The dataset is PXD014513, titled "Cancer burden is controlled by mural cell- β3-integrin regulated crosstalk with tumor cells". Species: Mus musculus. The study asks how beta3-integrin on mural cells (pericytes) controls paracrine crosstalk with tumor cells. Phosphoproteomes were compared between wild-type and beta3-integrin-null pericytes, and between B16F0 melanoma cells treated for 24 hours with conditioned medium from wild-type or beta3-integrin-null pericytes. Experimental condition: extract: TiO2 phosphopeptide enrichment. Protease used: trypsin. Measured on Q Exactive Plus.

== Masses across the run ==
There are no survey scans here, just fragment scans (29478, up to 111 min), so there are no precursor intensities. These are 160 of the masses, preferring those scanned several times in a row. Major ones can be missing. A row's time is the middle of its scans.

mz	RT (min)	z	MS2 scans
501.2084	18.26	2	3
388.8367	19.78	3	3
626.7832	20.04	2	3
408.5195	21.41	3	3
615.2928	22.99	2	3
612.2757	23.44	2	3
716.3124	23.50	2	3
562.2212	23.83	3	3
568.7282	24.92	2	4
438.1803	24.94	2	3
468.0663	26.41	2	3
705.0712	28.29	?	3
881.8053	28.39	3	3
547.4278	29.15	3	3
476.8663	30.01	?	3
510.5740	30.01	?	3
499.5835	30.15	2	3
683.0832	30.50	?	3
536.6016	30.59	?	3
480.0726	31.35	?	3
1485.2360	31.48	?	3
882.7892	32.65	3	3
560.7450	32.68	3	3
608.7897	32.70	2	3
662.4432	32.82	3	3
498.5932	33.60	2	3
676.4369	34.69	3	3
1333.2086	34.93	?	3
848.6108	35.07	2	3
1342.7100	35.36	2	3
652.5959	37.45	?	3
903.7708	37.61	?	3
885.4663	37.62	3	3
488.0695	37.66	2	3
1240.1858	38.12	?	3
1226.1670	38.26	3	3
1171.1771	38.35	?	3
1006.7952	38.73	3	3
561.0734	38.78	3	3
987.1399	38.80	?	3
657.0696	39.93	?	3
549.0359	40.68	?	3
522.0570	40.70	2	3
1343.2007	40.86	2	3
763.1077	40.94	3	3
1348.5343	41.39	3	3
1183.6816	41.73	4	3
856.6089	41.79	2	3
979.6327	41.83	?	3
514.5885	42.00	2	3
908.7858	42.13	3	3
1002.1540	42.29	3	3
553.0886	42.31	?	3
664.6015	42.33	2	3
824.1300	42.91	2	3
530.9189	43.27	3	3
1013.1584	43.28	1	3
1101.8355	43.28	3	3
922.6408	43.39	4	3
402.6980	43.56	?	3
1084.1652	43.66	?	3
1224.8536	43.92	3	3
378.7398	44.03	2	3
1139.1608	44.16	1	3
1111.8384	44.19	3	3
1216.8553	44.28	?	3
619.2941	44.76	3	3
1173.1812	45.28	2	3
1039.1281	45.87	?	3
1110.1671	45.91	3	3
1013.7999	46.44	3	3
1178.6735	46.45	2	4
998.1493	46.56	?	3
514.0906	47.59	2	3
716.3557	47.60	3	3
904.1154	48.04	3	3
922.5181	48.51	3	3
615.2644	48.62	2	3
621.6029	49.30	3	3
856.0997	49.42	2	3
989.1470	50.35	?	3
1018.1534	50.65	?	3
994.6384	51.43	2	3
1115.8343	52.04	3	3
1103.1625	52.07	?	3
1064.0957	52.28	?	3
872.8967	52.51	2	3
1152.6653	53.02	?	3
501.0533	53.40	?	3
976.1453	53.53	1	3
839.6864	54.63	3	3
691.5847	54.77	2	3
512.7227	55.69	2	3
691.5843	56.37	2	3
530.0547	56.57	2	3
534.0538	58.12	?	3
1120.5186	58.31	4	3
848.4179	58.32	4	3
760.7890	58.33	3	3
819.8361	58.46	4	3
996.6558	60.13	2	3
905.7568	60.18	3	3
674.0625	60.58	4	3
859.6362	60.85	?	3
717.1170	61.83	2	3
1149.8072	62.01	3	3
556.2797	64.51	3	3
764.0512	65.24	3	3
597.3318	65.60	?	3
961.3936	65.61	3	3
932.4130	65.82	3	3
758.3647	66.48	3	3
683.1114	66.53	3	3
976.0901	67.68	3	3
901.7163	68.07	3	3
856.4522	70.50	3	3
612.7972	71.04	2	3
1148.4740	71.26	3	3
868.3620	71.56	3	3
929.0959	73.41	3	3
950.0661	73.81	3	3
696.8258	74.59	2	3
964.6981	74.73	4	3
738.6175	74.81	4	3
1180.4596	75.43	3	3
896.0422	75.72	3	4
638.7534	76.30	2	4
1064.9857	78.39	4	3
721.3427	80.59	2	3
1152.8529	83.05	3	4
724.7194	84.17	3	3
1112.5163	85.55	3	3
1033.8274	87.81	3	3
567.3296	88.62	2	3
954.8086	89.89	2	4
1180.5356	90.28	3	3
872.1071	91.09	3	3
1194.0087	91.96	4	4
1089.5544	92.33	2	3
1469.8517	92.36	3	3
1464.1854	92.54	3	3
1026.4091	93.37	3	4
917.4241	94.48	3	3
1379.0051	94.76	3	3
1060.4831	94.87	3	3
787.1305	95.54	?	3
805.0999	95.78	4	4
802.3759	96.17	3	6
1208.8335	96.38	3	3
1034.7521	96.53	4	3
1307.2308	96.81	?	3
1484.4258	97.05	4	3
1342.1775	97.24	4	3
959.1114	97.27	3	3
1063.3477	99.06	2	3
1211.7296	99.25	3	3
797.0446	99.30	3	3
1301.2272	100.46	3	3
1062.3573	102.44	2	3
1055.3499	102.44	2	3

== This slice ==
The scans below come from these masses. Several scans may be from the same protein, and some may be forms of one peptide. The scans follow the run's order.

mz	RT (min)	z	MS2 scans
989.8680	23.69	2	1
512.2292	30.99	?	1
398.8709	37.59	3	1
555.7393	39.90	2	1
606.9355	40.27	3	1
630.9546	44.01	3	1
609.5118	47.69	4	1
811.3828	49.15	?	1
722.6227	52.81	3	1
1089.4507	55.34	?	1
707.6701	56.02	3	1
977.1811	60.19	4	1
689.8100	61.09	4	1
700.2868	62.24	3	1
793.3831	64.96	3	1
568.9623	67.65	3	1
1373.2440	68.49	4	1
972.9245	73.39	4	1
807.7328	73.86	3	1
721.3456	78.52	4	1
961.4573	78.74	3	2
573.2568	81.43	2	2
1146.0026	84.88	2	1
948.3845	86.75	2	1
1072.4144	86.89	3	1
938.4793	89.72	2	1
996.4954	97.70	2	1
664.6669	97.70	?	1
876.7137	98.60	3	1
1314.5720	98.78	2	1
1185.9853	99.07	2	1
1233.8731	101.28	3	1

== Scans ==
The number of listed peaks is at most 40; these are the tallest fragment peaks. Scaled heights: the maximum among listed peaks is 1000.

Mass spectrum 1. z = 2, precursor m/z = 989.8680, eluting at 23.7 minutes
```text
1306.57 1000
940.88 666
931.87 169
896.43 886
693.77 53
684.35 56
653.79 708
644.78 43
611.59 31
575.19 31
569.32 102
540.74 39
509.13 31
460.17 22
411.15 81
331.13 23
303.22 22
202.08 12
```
Likeliest peptide: SNEEDPES(ph)DPDDHEKR (very high, 99%)
From: Intron Large complex component GCFC2 (Gcfc2, Q8BKT3)
Fragment ions: 303.22 [y2] | 569.32 [y4] | 684.35 [y5] | 896.43 [y7] | 202.08 [b2] | 331.13 [b3] | 460.17 [b4] | 540.74 [y9-H3PO4^2] | 1306.57 [y11-H3PO4] | 653.79 [y11-H3PO4^2] | 693.77 [y11-H2O^2] | 940.88 [prec-H3PO4^2] | 509.13 [DPES(ph) internal]

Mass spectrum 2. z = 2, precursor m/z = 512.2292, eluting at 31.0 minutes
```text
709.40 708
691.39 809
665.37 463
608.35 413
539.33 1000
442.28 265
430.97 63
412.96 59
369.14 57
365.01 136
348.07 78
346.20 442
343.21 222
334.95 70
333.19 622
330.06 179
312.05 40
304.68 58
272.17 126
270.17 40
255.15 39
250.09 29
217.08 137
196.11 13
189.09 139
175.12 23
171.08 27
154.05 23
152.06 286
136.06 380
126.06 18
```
Likeliest peptide: SETS(ph)PVAPR (very high, 99%)
From: Rap guanine nucleotide exchange factor 2 (Rapgef2, Q8CHG7)
Fragment ions: 175.12 [y1] | 272.17 [y2] | 343.21 [y3] | 442.28 [y4] | 539.33 [y5] | 270.17 [y5^2] | 217.08 [b2] | 255.15 [y2-NH3] | 608.35 [y6-H3PO4] | 304.68 [y6-H3PO4^2] | 709.40 [y7-H3PO4] | 189.09 [a2]

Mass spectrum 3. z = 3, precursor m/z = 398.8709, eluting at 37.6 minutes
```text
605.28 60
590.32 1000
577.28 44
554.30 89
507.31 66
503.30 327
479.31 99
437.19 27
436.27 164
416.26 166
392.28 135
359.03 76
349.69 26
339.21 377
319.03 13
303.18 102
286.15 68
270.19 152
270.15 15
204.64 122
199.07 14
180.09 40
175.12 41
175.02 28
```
Likeliest peptide: RIS(ph)PASSLQR (very high, 99%)
From: SH3 and PX domain-containing protein 2A (Sh3pxd2a, O89032)
Fragment ions: 175.12 [y1] | 303.18 [y2] | 416.26 [y3] | 503.30 [y4] | 590.32 [y5] | 270.19 [b2] | 437.19 [b3] | 605.28 [b5] | 286.15 [y2-NH3] | 339.21 [b3-H3PO4] | 436.27 [b4-H3PO4] | 507.31 [b5-H3PO4]

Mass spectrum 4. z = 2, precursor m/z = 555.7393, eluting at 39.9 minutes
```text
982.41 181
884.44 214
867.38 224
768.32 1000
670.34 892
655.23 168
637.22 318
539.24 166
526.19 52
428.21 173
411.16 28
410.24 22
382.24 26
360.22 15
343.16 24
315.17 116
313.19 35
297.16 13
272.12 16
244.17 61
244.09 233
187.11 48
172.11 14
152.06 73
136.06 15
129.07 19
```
Likeliest peptide: AGDVLEDS(ph)PK (very high, 99%)
From: Hepatoma-derived growth factor (Hdgf, P51859)
Fragment ions: 244.17 [y2] | 411.16 [y3] | 526.19 [y4] | 655.23 [y5] | 768.32 [y6] | 867.38 [y7] | 982.41 [y8] | 129.07 [b2] | 244.09 [b3] | 343.16 [b4] | 313.19 [y3-H3PO4] | 428.21 [y4-H3PO4] | 637.22 [y5-H2O] | 670.34 [y6-H3PO4] | 884.44 [y8-H3PO4] | 315.17 [a4] | 272.12 [GDV internal]

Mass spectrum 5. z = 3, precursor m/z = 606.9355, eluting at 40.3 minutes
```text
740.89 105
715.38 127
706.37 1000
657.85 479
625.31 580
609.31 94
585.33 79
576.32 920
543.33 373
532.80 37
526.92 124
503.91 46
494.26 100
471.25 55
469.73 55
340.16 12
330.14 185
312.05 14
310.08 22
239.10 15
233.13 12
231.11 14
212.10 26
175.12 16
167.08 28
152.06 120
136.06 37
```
Likeliest peptide: AAS(ph)PYSQRPAS(ph)PTAVR (high, 90%)
From: Plakophilin-4 (Pkp4, Q68FH0)
Fragment ions: 175.12 [y1] | 543.33 [y5] | 625.31 [y11^2] | 503.91 [y13^3] | 310.08 [b3] | 532.80 [y10-H3PO4^2] | 576.32 [y11-H3PO4^2] | 657.85 [y12-H3PO4^2] | 706.37 [y13-H3PO4^2] | 212.10 [b3-H3PO4]

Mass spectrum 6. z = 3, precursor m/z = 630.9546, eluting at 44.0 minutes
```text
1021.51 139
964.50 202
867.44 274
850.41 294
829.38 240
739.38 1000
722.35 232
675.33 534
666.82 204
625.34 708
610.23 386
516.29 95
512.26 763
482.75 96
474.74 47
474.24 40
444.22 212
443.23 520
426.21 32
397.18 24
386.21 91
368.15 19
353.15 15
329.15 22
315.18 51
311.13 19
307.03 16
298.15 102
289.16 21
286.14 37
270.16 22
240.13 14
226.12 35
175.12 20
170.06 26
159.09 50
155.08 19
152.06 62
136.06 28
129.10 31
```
Likeliest peptide: WKEPGSSGPQNLS(ph)GPGGR (very high, 99%)
From: Nonsense-mediated mRNA decay factor SMG9 (Smg9, Q9DB90)
Fragment ions: 175.12 [y1] | 289.16 [y3] | 386.21 [y4] | 443.23 [y5] | 610.23 [y6] | 315.18 [b2] | 444.22 [b3] | 829.38 [b8] | 512.26 [y6-H3PO4] | 625.34 [y7-H3PO4] | 739.38 [y8-H3PO4] | 867.44 [y9-H3PO4] | 964.50 [y10-H3PO4] | 482.75 [y10-H3PO4^2] | 1021.51 [y11-H3PO4] | 675.33 [y15-H3PO4^2] | 298.15 [b2-NH3] | 426.21 [b3-H2O] | 155.08 [PG internal] | 226.12 [PQ internal] | 329.15 [PGSS internal] | 397.18 [GPQN internal] | 159.09 [imm(W)]

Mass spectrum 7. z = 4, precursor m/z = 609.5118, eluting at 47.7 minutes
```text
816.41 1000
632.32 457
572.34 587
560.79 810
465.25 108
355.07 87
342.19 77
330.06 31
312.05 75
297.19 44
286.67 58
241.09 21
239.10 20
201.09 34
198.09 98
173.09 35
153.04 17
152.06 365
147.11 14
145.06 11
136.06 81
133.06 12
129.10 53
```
Likeliest peptide: GSAEGS(ph)S(ph)DEEGKLVIDEPAKEK (very low, 35%) or GS(ph)AEGSS(ph)DEEGKLVIDEPAKEK (very low, 10%) or GS(ph)AEGS(ph)SDEEGKLVIDEPAKEK (very low, 10%) or none of these (low, 45%)
From: Hepatoma-derived growth factor (Hdgf, P51859), if the peptide is right
Fragment ions, taking the likeliest candidate: 147.11 [y1] | 572.34 [y5] | 286.67 [y5^2] | 816.41 [y7] | 465.25 [y8^2] | 145.06 [b2] | 129.10 [y1-H2O] | 342.19 [y6-H2O^2] | 198.09 [b3-H2O] | 173.09 [AE-CO internal] | 201.09 [AE internal] | 297.19 [PAK internal]

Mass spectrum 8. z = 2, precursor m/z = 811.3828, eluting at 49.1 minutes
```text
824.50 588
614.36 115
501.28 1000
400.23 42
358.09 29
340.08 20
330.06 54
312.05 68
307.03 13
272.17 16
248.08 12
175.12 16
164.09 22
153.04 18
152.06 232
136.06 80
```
Likeliest peptide: AASQGSES(ph)PLLPTQR (low, 60%) or AASQGS(ph)ESPLLPTQR (very low, 25%) or none of these (very low, 15%)
From: SH3 and PX domain-containing protein 2A (Sh3pxd2a, O89032)
Fragment ions, taking the likeliest candidate: 175.12 [y1] | 501.28 [y4] | 614.36 [y5] | 824.50 [y7]

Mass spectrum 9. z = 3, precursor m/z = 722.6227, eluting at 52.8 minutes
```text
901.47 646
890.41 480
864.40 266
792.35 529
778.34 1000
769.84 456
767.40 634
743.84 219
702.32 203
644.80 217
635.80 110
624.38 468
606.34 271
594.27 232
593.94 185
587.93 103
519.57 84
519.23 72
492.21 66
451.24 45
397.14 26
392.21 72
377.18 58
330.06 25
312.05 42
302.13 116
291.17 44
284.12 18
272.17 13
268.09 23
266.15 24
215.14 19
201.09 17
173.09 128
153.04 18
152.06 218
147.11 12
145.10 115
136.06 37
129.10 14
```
Likeliest peptide: TAELS(ph)T(ph)DEEEGTHTLTGSK (very high, 98%)
From: Intron Large complex component GCFC2 (Gcfc2, Q8BKT3)
Fragment ions: 147.11 [y1] | 291.17 [y3] | 392.21 [y4] | 606.34 [y6] | 901.47 [y9] | 451.24 [y9^2] | 644.80 [y12^2] | 702.32 [y13^2] | 173.09 [b2] | 302.13 [b3] | 129.10 [y1-H2O] | 635.80 [y12-H2O^2] | 743.84 [y14-H3PO4^2] | 284.12 [b3-H2O] | 145.10 [a2]

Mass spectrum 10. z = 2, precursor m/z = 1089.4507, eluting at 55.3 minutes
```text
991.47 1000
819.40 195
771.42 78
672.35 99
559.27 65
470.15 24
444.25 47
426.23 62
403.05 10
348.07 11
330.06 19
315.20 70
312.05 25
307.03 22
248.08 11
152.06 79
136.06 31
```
Likeliest peptide: GS(ph)AEGSS(ph)DEEGKLVIDEPAK (very low, 35%) or GSAEGS(ph)S(ph)DEEGKLVIDEPAK (very low, 25%) or GS(ph)AEGS(ph)SDEEGKLVIDEPAK (very low, 25%)
From: Hepatoma-derived growth factor (Hdgf, P51859)
Fragment ions, taking the likeliest candidate: 315.20 [y3] | 444.25 [y4] | 559.27 [y5] | 672.35 [y6] | 771.42 [y7] | 426.23 [y4-H2O]

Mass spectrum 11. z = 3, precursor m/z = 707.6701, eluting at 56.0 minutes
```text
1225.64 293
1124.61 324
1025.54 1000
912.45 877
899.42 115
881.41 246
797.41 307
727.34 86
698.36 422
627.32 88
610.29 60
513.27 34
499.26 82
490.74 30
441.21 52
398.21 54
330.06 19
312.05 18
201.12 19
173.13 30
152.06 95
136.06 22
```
Likeliest peptide: SLS(ph)QGSANATVLDVAQTGGHK (low, 60%) or SLSQGS(ph)ANATVLDVAQTGGHK (low, 40%)
From: Rap guanine nucleotide exchange factor 2 (Rapgef2, Q8CHG7)
Fragment ions, taking the likeliest candidate: 398.21 [y4] | 499.26 [y5] | 627.32 [y6] | 698.36 [y7] | 912.45 [y9] | 1025.54 [y10] | 513.27 [y10^2] | 1124.61 [y11] | 1225.64 [y12] | 201.12 [b2] | 610.29 [y6-NH3] | 727.34 [b8-H3PO4] | 899.42 [b10-H3PO4] | 173.13 [a2]

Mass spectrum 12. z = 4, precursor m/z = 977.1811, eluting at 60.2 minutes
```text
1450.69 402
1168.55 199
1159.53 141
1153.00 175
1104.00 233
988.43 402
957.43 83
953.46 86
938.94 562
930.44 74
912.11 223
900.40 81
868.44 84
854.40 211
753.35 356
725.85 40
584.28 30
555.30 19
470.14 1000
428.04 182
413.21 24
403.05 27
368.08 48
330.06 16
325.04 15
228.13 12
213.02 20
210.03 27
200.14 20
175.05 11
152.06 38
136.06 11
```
Likeliest peptide: QVPVMQGAGMQGASMQGGSQPGGFS(ph)PGQSQVTPQDHEK (high, 90%)
From: Cleavage stimulation factor subunit 2 (Cstf2, Q8BIQ5)
Fragment ions: 413.21 [y3] | 753.35 [y6] | 854.40 [y7] | 953.46 [y8] | 1168.55 [y10] | 1450.69 [y13] | 725.85 [y13^2] | 988.43 [y18^2] | 1153.00 [y22^2] | 228.13 [b2] | 555.30 [b5] | 868.44 [b9] | 1104.00 [y22-H3PO4^2] | 200.14 [a2] | 584.28 [PVMQGA internal]

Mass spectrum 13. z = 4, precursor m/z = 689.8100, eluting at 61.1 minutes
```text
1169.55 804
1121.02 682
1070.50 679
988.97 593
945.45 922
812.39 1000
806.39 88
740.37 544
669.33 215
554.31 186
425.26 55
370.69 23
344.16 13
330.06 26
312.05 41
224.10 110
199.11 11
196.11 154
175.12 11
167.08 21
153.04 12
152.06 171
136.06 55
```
Likeliest peptide: GS(ph)PPPTYSPSMRPTYMSVADEHLR (high, 90%)
From: Protein tweety homolog 2 (Ttyh2, Q3TH73)
Fragment ions: 175.12 [y1] | 425.26 [y3] | 554.31 [y4] | 669.33 [y5] | 740.37 [y6] | 370.69 [y6^2] | 945.45 [y16^2] | 988.97 [y17^2] | 1070.50 [y18^2] | 1121.02 [y19^2] | 1169.55 [y20^2] | 812.39 [y21^3] | 224.10 [b3-H3PO4] | 199.11 [PT internal]

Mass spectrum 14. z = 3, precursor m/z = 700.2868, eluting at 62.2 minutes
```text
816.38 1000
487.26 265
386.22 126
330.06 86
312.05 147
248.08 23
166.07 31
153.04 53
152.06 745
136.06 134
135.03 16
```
Likeliest peptide: S(ph)RTSS(ph)FTDQLDDVTPNR (very low, 10%) or S(ph)RTS(ph)SFTDQLDDVTPNR (very low, 10%) or SRTS(ph)S(ph)FTDQLDDVTPNR (very low, 10%) or S(ph)RTSSFT(ph)DQLDDVTPNR (very low, 5%) or none of these (moderate, 65%)
From: Golgin subfamily A member 4 (Golga4, Q91VW5), if the peptide is right
Fragment ions, taking the likeliest candidate: 386.22 [y3] | 487.26 [y4] | 816.38 [y7]

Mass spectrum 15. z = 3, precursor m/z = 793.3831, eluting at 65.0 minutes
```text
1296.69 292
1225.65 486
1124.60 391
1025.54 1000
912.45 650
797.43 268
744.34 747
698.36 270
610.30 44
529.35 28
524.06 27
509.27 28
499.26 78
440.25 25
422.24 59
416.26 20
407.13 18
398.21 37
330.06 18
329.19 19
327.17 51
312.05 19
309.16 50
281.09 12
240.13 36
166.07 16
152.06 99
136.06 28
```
Likeliest peptide: S(ph)LGSLSQGSANATVLDVAQTGGHK (moderate, 70%) or SLGS(ph)LSQGSANATVLDVAQTGGHK (very low, 15%)
From: Rap guanine nucleotide exchange factor 2 (Rapgef2, Q8CHG7)
Fragment ions, taking the likeliest candidate: 398.21 [y4] | 499.26 [y5] | 698.36 [y7] | 797.43 [y8] | 912.45 [y9] | 1025.54 [y10] | 1124.60 [y11] | 1225.65 [y12] | 1296.69 [y13] | 281.09 [b2] | 610.30 [y6-NH3] | 240.13 [b3-H3PO4] | 327.17 [b4-H3PO4] | 407.13 [b4-H2O] | 440.25 [b5-H3PO4]

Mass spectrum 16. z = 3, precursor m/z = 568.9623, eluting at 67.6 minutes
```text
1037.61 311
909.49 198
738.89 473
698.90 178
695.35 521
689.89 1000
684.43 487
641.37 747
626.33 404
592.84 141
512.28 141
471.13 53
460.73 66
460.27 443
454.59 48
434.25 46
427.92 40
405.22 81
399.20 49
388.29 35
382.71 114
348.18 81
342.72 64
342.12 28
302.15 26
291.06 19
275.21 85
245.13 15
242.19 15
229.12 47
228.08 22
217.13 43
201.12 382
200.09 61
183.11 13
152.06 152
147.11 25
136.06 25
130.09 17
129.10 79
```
Likeliest peptide: DLPPFGINS(ph)PQALKK (very high, 99%)
From: Rap guanine nucleotide exchange factor 2 (Rapgef2, Q8CHG7)
Fragment ions: 147.11 [y1] | 275.21 [y2] | 388.29 [y3] | 684.43 [y6] | 342.72 [y6^2] | 738.89 [y13^2] | 229.12 [b2] | 129.10 [y1-H2O] | 130.09 [y1-NH3] | 434.25 [y8-H3PO4^2] | 1037.61 [y10-H3PO4] | 592.84 [y11-H3PO4^2] | 641.37 [y12-H3PO4^2] | 689.89 [y13-H3PO4^2] | 405.22 [b4-H2O] | 201.12 [a2] | 217.13 [PF-CO internal] | 242.19 [LK internal] | 245.13 [PF internal] | 302.15 [PFG internal] | 399.20 [PPFG internal] | 512.28 [PPFGI internal] | 626.33 [PPFGIN internal]

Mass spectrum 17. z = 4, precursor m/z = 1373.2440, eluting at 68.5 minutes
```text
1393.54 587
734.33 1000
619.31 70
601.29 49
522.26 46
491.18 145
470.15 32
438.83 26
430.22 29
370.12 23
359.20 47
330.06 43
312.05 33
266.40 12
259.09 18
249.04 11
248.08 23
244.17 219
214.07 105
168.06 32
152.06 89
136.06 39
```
Likeliest peptide: unidentified

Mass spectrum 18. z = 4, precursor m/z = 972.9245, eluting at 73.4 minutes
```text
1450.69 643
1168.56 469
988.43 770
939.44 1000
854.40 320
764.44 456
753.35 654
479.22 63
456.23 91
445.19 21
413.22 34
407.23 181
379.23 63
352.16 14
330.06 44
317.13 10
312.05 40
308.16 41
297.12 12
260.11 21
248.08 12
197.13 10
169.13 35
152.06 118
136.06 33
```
Compared with scan 12, this peptide measures about 17.03 Da lighter. Shared peaks include scan 12's y3, y6, y7, y10, y13 and y18^2.
Likeliest peptide: (pyro)-QVPVMQGAGMQGASMQGGSQPGGFS(ph)PGQSQVTPQDHEK (low, 60%) or none of these (low, 40%)
From: Cleavage stimulation factor subunit 2 (Cstf2, Q8BIQ5), if the peptide is right
Fragment ions: 413.22 [y3] | 753.35 [y6] | 854.40 [y7] | 1168.56 [y10] | 1450.69 [y13] | 988.43 [y18^2] | 308.16 [b3] | 407.23 [b4] | 939.44 [y18-H3PO4^2] | 379.23 [a4] | 169.13 [VP-CO internal] | 197.13 [VP internal] | 260.11 [MQ internal] | 317.13 [MQG internal] | 456.23 [PVMQ internal]

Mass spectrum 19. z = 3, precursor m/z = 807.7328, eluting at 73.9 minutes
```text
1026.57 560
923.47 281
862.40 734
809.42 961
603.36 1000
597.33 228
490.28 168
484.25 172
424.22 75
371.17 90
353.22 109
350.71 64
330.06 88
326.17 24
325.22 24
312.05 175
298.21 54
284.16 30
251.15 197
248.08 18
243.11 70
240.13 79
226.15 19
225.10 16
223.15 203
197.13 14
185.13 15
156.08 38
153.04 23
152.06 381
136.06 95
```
Likeliest peptide: HIPAALPVSGTLS(ph)SSNPDLLQSH (low, 50%) or HIPAALPVSGTLSS(ph)SNPDLLQSH (very low, 20%) or HIPAALPVSGTLSSS(ph)NPDLLQSH (very low, 15%) or HIPAALPVS(ph)GTLSSSNPDLLQSH (very low, 5%)
From: Rap guanine nucleotide exchange factor 2 (Rapgef2, Q8CHG7)
Fragment ions, taking the likeliest candidate: 156.08 [y1] | 243.11 [y2] | 371.17 [y3] | 484.25 [y4] | 597.33 [y5] | 809.42 [y7] | 251.15 [b2] | 490.28 [b5] | 603.36 [b6] | 350.71 [b7^2] | 225.10 [y2-H2O] | 1026.57 [b11-H2O] | 223.15 [a2] | 185.13 [AL internal] | 197.13 [PV internal] | 240.13 [PAA internal] | 284.16 [PVS internal] | 326.17 [PDL internal] | 353.22 [IPAA internal]

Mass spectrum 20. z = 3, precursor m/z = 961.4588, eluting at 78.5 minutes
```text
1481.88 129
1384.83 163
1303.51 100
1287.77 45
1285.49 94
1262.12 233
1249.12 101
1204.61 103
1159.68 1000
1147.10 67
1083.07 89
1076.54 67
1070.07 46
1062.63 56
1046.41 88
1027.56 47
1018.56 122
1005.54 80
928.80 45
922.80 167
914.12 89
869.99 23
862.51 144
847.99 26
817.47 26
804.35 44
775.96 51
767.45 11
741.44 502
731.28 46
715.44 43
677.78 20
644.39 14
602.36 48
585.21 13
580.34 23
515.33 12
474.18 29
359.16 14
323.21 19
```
Likeliest peptide: DKDDQEWESTS(ph)PPKPTVFISGVIAR (high, 95%)
From: Death-associated protein 1 (Dap, Q91XC8)
Fragment ions: 515.33 [y5] | 602.36 [y6] | 715.44 [y7] | 862.51 [y8] | 1062.63 [y10] | 1159.68 [y11] | 580.34 [y11^2] | 1287.77 [y12] | 644.39 [y12^2] | 1384.83 [y13] | 1481.88 [y14] | 741.44 [y14^2] | 1076.54 [y19^2] | 359.16 [b3] | 474.18 [b4] | 731.28 [b6] | 1046.41 [b8] | 775.96 [y15-H3PO4^2] | 869.99 [y17-H3PO4^2] | 1027.56 [y19-H3PO4^2] | 585.21 [b5-NH3] | 1303.51 [b11-H3PO4] | 928.80 [prec-H3PO4^3] | 323.21 [PPK internal]

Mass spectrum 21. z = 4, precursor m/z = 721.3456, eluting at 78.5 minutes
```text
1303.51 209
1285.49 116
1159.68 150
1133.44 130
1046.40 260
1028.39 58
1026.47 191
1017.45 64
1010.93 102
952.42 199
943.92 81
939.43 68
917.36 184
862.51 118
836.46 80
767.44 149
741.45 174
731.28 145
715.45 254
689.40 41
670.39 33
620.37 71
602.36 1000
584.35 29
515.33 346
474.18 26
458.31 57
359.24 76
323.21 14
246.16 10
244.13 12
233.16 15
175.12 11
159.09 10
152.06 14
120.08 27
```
Same neutral mass as scan 20, at another charge and at about the same time. The peaks in common include scan 20's b6, b8, y5, y6, y7, y8, y11 and y14^2.
Likeliest peptide: DKDDQEWESTS(ph)PPKPTVFISGVIAR (moderate, 80%) or DKDDQEWES(ph)TSPPKPTVFISGVIAR (very low, 10%) or DKDDQEWEST(ph)SPPKPTVFISGVIAR (very low, 10%)
From: Death-associated protein 1 (Dap, Q91XC8)
Fragment ions, taking the likeliest candidate: 175.12 [y1] | 246.16 [y2] | 359.24 [y3] | 458.31 [y4] | 515.33 [y5] | 602.36 [y6] | 715.45 [y7] | 862.51 [y8] | 1159.68 [y11] | 741.45 [y14^2] | 244.13 [b2] | 474.18 [b4] | 731.28 [b6] | 917.36 [b7] | 1046.40 [b8] | 1133.44 [b9] | 1010.93 [b17^2] | 584.35 [y6-H2O] | 1028.39 [b8-H2O] | 1303.51 [b11-H3PO4] | 323.21 [PPK internal] | 620.37 [PPKPTV internal] | 670.39 [PKPTVF internal] | 120.08 [imm(F)] | 159.09 [imm(W)]

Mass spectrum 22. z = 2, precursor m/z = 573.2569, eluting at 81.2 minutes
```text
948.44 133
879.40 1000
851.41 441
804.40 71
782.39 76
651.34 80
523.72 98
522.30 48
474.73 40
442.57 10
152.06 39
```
Likeliest peptide: VPS(ph)MESLFR (very high, 99%)
From: Golgin subfamily A member 4 (Golga4, Q91VW5)
Fragment ions: 522.30 [y4] | 651.34 [y5] | 782.39 [y6] | 523.72 [y8^2] | 851.41 [y7-H3PO4] | 474.73 [y8-H3PO4^2]

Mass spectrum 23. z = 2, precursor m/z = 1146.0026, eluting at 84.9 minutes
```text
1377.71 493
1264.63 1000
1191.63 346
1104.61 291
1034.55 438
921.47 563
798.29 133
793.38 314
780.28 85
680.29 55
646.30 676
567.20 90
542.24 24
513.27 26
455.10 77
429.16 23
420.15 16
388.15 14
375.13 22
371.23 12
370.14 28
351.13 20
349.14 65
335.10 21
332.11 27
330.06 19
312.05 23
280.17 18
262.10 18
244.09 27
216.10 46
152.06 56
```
Likeliest peptide: SGSSS(ph)PDSEITELKFPSISQD (low, 60%) or SGSS(ph)SPDSEITELKFPSISQD (very low, 10%) or SGSSSPDS(ph)EITELKFPSISQD (very low, 5%) or SGS(ph)SSPDSEITELKFPSISQD (very low, 5%)
From: CTP synthase 1 (Ctps1, P70698)
Fragment ions, taking the likeliest candidate: 262.10 [y2] | 349.14 [y3] | 646.30 [y6] | 793.38 [y7] | 921.47 [y8] | 1034.55 [y9] | 1264.63 [y11] | 1377.71 [y12] | 244.09 [y2-H2O] | 332.11 [y3-NH3] | 388.15 [b5-H3PO4] | 216.10 [SQ internal] | 371.23 [ELK internal] | 429.16 [PDSE internal] | 513.27 [PSISQ internal]

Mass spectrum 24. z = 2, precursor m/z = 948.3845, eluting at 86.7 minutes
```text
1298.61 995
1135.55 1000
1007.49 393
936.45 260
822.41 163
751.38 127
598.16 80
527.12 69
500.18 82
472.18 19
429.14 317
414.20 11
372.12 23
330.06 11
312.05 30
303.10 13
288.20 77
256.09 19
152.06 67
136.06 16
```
Likeliest peptide: (ac)-MES(ph)GAYGAANAGGSFDLR (very high, 99%)
From: Synaptogyrin-2 (Syngr2, O55101)
Fragment ions: 288.20 [y2] | 751.38 [y7] | 822.41 [y8] | 936.45 [y9] | 1007.49 [y10] | 1135.55 [y12] | 1298.61 [y13] | 303.10 [b2] | 527.12 [b4] | 598.16 [b5] | 372.12 [b3-H3PO4] | 429.14 [b4-H3PO4] | 500.18 [b5-H3PO4]

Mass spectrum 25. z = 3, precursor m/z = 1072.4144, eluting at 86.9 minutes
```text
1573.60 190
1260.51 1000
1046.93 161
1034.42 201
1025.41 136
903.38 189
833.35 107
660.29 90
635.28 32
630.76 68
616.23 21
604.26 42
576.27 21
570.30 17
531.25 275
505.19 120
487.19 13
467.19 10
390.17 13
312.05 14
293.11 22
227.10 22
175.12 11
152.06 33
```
Likeliest peptide: YEEPEYDVPAFGFDS(ph)EPEMNEEPSGDR (high, 90%)
From: SH3 and PX domain-containing protein 2A (Sh3pxd2a, O89032)
Fragment ions: 175.12 [y1] | 531.25 [y5] | 660.29 [y6] | 903.38 [y8] | 1034.42 [y9] | 1260.51 [y11] | 630.76 [y11^2] | 293.11 [b2] | 1025.41 [b8] | 1573.60 [y14-H3PO4] | 1046.93 [y19-H3PO4^2] | 227.10 [EP internal] | 390.17 [PEY internal] | 487.19 [EPEM internal] | 505.19 [PEYD internal] | 604.26 [PEYDV internal] | 635.28 [PAFGFD internal]

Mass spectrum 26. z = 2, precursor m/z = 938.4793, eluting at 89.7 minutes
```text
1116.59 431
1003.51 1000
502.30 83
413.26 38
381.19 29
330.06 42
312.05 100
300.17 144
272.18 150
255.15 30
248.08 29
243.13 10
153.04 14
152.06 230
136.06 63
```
Likeliest peptide: WLLAEM(ox)LGDLTDNQLK (high, 90%)
From: Eukaryotic translation initiation factor 3 subunit K (Eif3k, Q9DBZ5)
Fragment ions: 502.30 [y4] | 1003.51 [y9] | 1116.59 [y10] | 300.17 [b2] | 413.26 [b3] | 272.18 [a2]

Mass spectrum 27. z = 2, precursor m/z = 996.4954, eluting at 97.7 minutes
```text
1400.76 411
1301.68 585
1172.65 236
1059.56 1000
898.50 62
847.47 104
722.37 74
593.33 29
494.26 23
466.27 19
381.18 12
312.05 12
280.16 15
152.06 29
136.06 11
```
Likeliest peptide: DVS(ph)PIVEIPDAAFIQAAR (high, 90%)
From: Intron Large complex component GCFC2 (Gcfc2, Q8BKT3)
Fragment ions: 847.47 [y8] | 1059.56 [y10] | 1172.65 [y11] | 1301.68 [y12] | 1400.76 [y13] | 381.18 [b4-H3PO4] | 494.26 [b5-H3PO4] | 593.33 [b6-H3PO4] | 722.37 [b7-H3PO4]

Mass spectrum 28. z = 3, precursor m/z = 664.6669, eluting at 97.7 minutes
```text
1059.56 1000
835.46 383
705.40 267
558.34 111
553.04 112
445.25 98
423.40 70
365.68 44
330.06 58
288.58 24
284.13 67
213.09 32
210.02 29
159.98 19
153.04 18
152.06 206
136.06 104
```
Likeliest peptide: DVS(ph)PIVEIPDAAFIQAAR (high, 90%)
From: Intron Large complex component GCFC2 (Gcfc2, Q8BKT3)
Fragment ions: 445.25 [y4] | 558.34 [y5] | 705.40 [y6] | 1059.56 [y10] | 284.13 [b3-H3PO4] | 835.46 [b8-H3PO4] | 213.09 [PD internal]

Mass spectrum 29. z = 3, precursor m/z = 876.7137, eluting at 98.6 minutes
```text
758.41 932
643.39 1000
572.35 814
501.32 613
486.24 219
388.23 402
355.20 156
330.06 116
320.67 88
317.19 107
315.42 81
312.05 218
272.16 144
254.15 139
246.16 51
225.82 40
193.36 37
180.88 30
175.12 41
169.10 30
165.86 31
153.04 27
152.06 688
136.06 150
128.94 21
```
Likeliest peptide: LSAITMALQYGS(ph)ES(ph)EEDAALAAAR (very low, 30%) or LSAIT(ph)MALQYGSES(ph)EEDAALAAAR (very low, 25%) or LSAITMALQY(ph)GSES(ph)EEDAALAAAR (very low, 10%) or LSAIT(ph)MALQYGS(ph)ESEEDAALAAAR (very low, 10%) or none of these (very low, 25%)
From: Protein polybromo-1 (Pbrm1, Q8BSQ9), if the peptide is right
Fragment ions, taking the likeliest candidate: 175.12 [y1] | 246.16 [y2] | 317.19 [y3] | 388.23 [y4] | 501.32 [y5] | 572.35 [y6] | 643.39 [y7] | 758.41 [y8] | 272.16 [b3] | 254.15 [b3-H2O]

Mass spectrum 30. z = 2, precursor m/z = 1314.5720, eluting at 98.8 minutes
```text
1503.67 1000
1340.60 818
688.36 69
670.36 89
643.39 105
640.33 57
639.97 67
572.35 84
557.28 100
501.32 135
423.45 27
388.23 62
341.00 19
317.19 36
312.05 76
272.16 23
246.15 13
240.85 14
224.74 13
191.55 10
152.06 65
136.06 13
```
Likeliest peptide: LSAITMALQYGS(ph)ES(ph)EEDAALAAAR (low, 40%) or LSAITMALQY(ph)GSES(ph)EEDAALAAAR (very low, 20%) or LSAITMALQY(ph)GS(ph)ESEEDAALAAAR (very low, 15%) or LSAIT(ph)MALQYGSES(ph)EEDAALAAAR (very low, 5%) or none of these (very low, 20%)
From: Protein polybromo-1 (Pbrm1, Q8BSQ9), if the peptide is right
Fragment ions, taking the likeliest candidate: 246.15 [y2] | 317.19 [y3] | 388.23 [y4] | 501.32 [y5] | 572.35 [y6] | 643.39 [y7] | 272.16 [b3] | 688.36 [b7] | 670.36 [b7-H2O]

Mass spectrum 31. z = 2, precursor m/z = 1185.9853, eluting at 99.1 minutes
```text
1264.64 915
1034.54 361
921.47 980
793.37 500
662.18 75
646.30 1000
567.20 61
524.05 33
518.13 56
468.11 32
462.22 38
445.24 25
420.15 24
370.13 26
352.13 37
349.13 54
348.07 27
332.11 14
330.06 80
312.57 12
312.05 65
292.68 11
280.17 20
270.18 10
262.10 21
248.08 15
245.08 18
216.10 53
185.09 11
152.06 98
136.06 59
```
Likeliest peptide: SGSS(ph)S(ph)PDSEITELKFPSISQD (very low, 30%) or SGS(ph)SS(ph)PDSEITELKFPSISQD (very low, 25%) or SGSSS(ph)PDS(ph)EITELKFPSISQD (very low, 10%) or S(ph)GSSS(ph)PDSEITELKFPSISQD (very low, 5%) or none of these (very low, 30%)
From: CTP synthase 1 (Ctps1, P70698), if the peptide is right
Fragment ions, taking the likeliest candidate: 262.10 [y2] | 349.13 [y3] | 462.22 [y4] | 646.30 [y6] | 793.37 [y7] | 921.47 [y8] | 1034.54 [y9] | 1264.64 [y11] | 245.08 [y2-NH3] | 332.11 [y3-NH3] | 468.11 [b5-H3PO4] | 185.09 [PS internal] | 216.10 [SQ internal] | 445.24 [FPSI internal]

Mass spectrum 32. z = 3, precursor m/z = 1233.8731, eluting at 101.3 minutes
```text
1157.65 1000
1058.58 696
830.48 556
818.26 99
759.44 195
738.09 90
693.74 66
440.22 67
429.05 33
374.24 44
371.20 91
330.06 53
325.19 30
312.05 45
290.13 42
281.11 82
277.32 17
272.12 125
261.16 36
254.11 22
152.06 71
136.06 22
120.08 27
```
Likeliest peptide: STTVPNIDGS(ph)LNTEDDDDDEDDVVDLAANSLLNK (very low, 35%) or STTVPNIDGSLNT(ph)EDDDDDEDDVVDLAANSLLNK (very low, 15%) or none of these (low, 50%)
From: ATP-dependent RNA helicase DDX25 (Ddx25, Q9QY15), if the peptide is right
Fragment ions, taking the likeliest candidate: 261.16 [y2] | 374.24 [y3] | 759.44 [y7] | 830.48 [y8] | 1058.58 [y10] | 1157.65 [y11] | 290.13 [b3] | 272.12 [b3-H2O] | 371.20 [b4-H2O] | 325.19 [PNI internal] | 440.22 [PNID internal]

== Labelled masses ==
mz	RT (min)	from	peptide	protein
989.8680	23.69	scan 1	SNEEDPES(ph)DPDDHEKR	Gcfc2
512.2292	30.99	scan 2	SETS(ph)PVAPR	Rapgef2
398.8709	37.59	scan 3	RIS(ph)PASSLQR	Sh3pxd2a
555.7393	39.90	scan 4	AGDVLEDS(ph)PK	Hdgf
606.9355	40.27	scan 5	AAS(ph)PYSQRPAS(ph)PTAVR	Pkp4
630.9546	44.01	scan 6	WKEPGSSGPQNLS(ph)GPGGR	Smg9
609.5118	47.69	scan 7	GSAEGS(ph)S(ph)DEEGKLVIDEPAKEK (only a guess)	Hdgf, if the peptide is right
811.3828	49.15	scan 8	AASQGSES(ph)PLLPTQR (site uncertain)	Sh3pxd2a
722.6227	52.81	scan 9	TAELS(ph)T(ph)DEEEGTHTLTGSK	Gcfc2
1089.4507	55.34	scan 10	GS(ph)AEGSS(ph)DEEGKLVIDEPAK (site uncertain)	Hdgf
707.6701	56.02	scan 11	SLS(ph)QGSANATVLDVAQTGGHK (site uncertain)	Rapgef2
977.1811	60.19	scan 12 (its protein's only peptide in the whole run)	QVPVMQGAGMQGASMQGGSQPGGFS(ph)PGQSQVTPQDHEK	Cstf2 (rests on one peptide)
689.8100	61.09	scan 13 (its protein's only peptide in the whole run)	GS(ph)PPPTYSPSMRPTYMSVADEHLR	Ttyh2 (rests on one peptide)
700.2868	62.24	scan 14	S(ph)RTSS(ph)FTDQLDDVTPNR (only a guess)	Golga4, if the peptide is right
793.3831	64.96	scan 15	S(ph)LGSLSQGSANATVLDVAQTGGHK (site uncertain)	Rapgef2
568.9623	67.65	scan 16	DLPPFGINS(ph)PQALKK	Rapgef2
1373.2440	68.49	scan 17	no label	-
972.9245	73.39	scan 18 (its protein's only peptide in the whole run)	(pyro)-QVPVMQGAGMQGASMQGGSQPGGFS(ph)PGQSQVTPQDHEK (uncertain)	Cstf2, if the peptide is right (rests on one peptide)
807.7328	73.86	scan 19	HIPAALPVSGTLS(ph)SSNPDLLQSH (site uncertain)	Rapgef2
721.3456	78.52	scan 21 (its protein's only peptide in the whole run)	DKDDQEWESTS(ph)PPKPTVFISGVIAR (site uncertain)	Dap (rests on one peptide)
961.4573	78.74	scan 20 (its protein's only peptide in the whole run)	DKDDQEWESTS(ph)PPKPTVFISGVIAR	Dap (rests on one peptide)
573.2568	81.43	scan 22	VPS(ph)MESLFR	Golga4
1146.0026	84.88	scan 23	SGSSS(ph)PDSEITELKFPSISQD (site uncertain)	Ctps1
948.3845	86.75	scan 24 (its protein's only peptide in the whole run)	(ac)-MES(ph)GAYGAANAGGSFDLR	Syngr2 (rests on one peptide)
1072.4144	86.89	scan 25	YEEPEYDVPAFGFDS(ph)EPEMNEEPSGDR	Sh3pxd2a
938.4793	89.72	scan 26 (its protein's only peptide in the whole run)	WLLAEM(ox)LGDLTDNQLK	Eif3k (rests on one peptide)
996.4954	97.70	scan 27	DVS(ph)PIVEIPDAAFIQAAR	Gcfc2
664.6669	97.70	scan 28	DVS(ph)PIVEIPDAAFIQAAR	Gcfc2
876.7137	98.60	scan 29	LSAITMALQYGS(ph)ES(ph)EEDAALAAAR (only a guess)	Pbrm1, if the peptide is right
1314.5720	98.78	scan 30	LSAITMALQYGS(ph)ES(ph)EEDAALAAAR (only a guess)	Pbrm1, if the peptide is right
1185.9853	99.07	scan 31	SGSS(ph)S(ph)PDSEITELKFPSISQD (only a guess)	Ctps1, if the peptide is right
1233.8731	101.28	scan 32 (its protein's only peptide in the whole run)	STTVPNIDGS(ph)LNTEDDDDDEDDVVDLAANSLLNK (only a guess)	Ddx25, if the peptide is right (rests on one peptide)

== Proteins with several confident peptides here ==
- Scans 1, 9, 27 and 28: 3 peptides of Intron Large complex component GCFC2 (Gcfc2, Q8BKT3). These scans cover residues 81-99, 116-133 and 162-177 of its 769 residues.
- Scans 2, 11, 15, 16 and 19: 5 peptides of Rap guanine nucleotide exchange factor 2 (Rapgef2, Q8CHG7). These scans cover residues 571-593, 930-953, 1019-1027 and 1071-1085 of its 1496 residues.
- Scans 3, 8 and 25: 3 peptides of SH3 and PX domain-containing protein 2A (Sh3pxd2a, O89032). These scans cover residues 552-578, 590-599 and 1027-1041 of its 1124 residues.
- Scans 4 and 10: 2 peptides of Hepatoma-derived growth factor (Hdgf, P51859). These scans cover residues 127-146 and 158-167 of its 237 residues. Scan 7 may belong here too.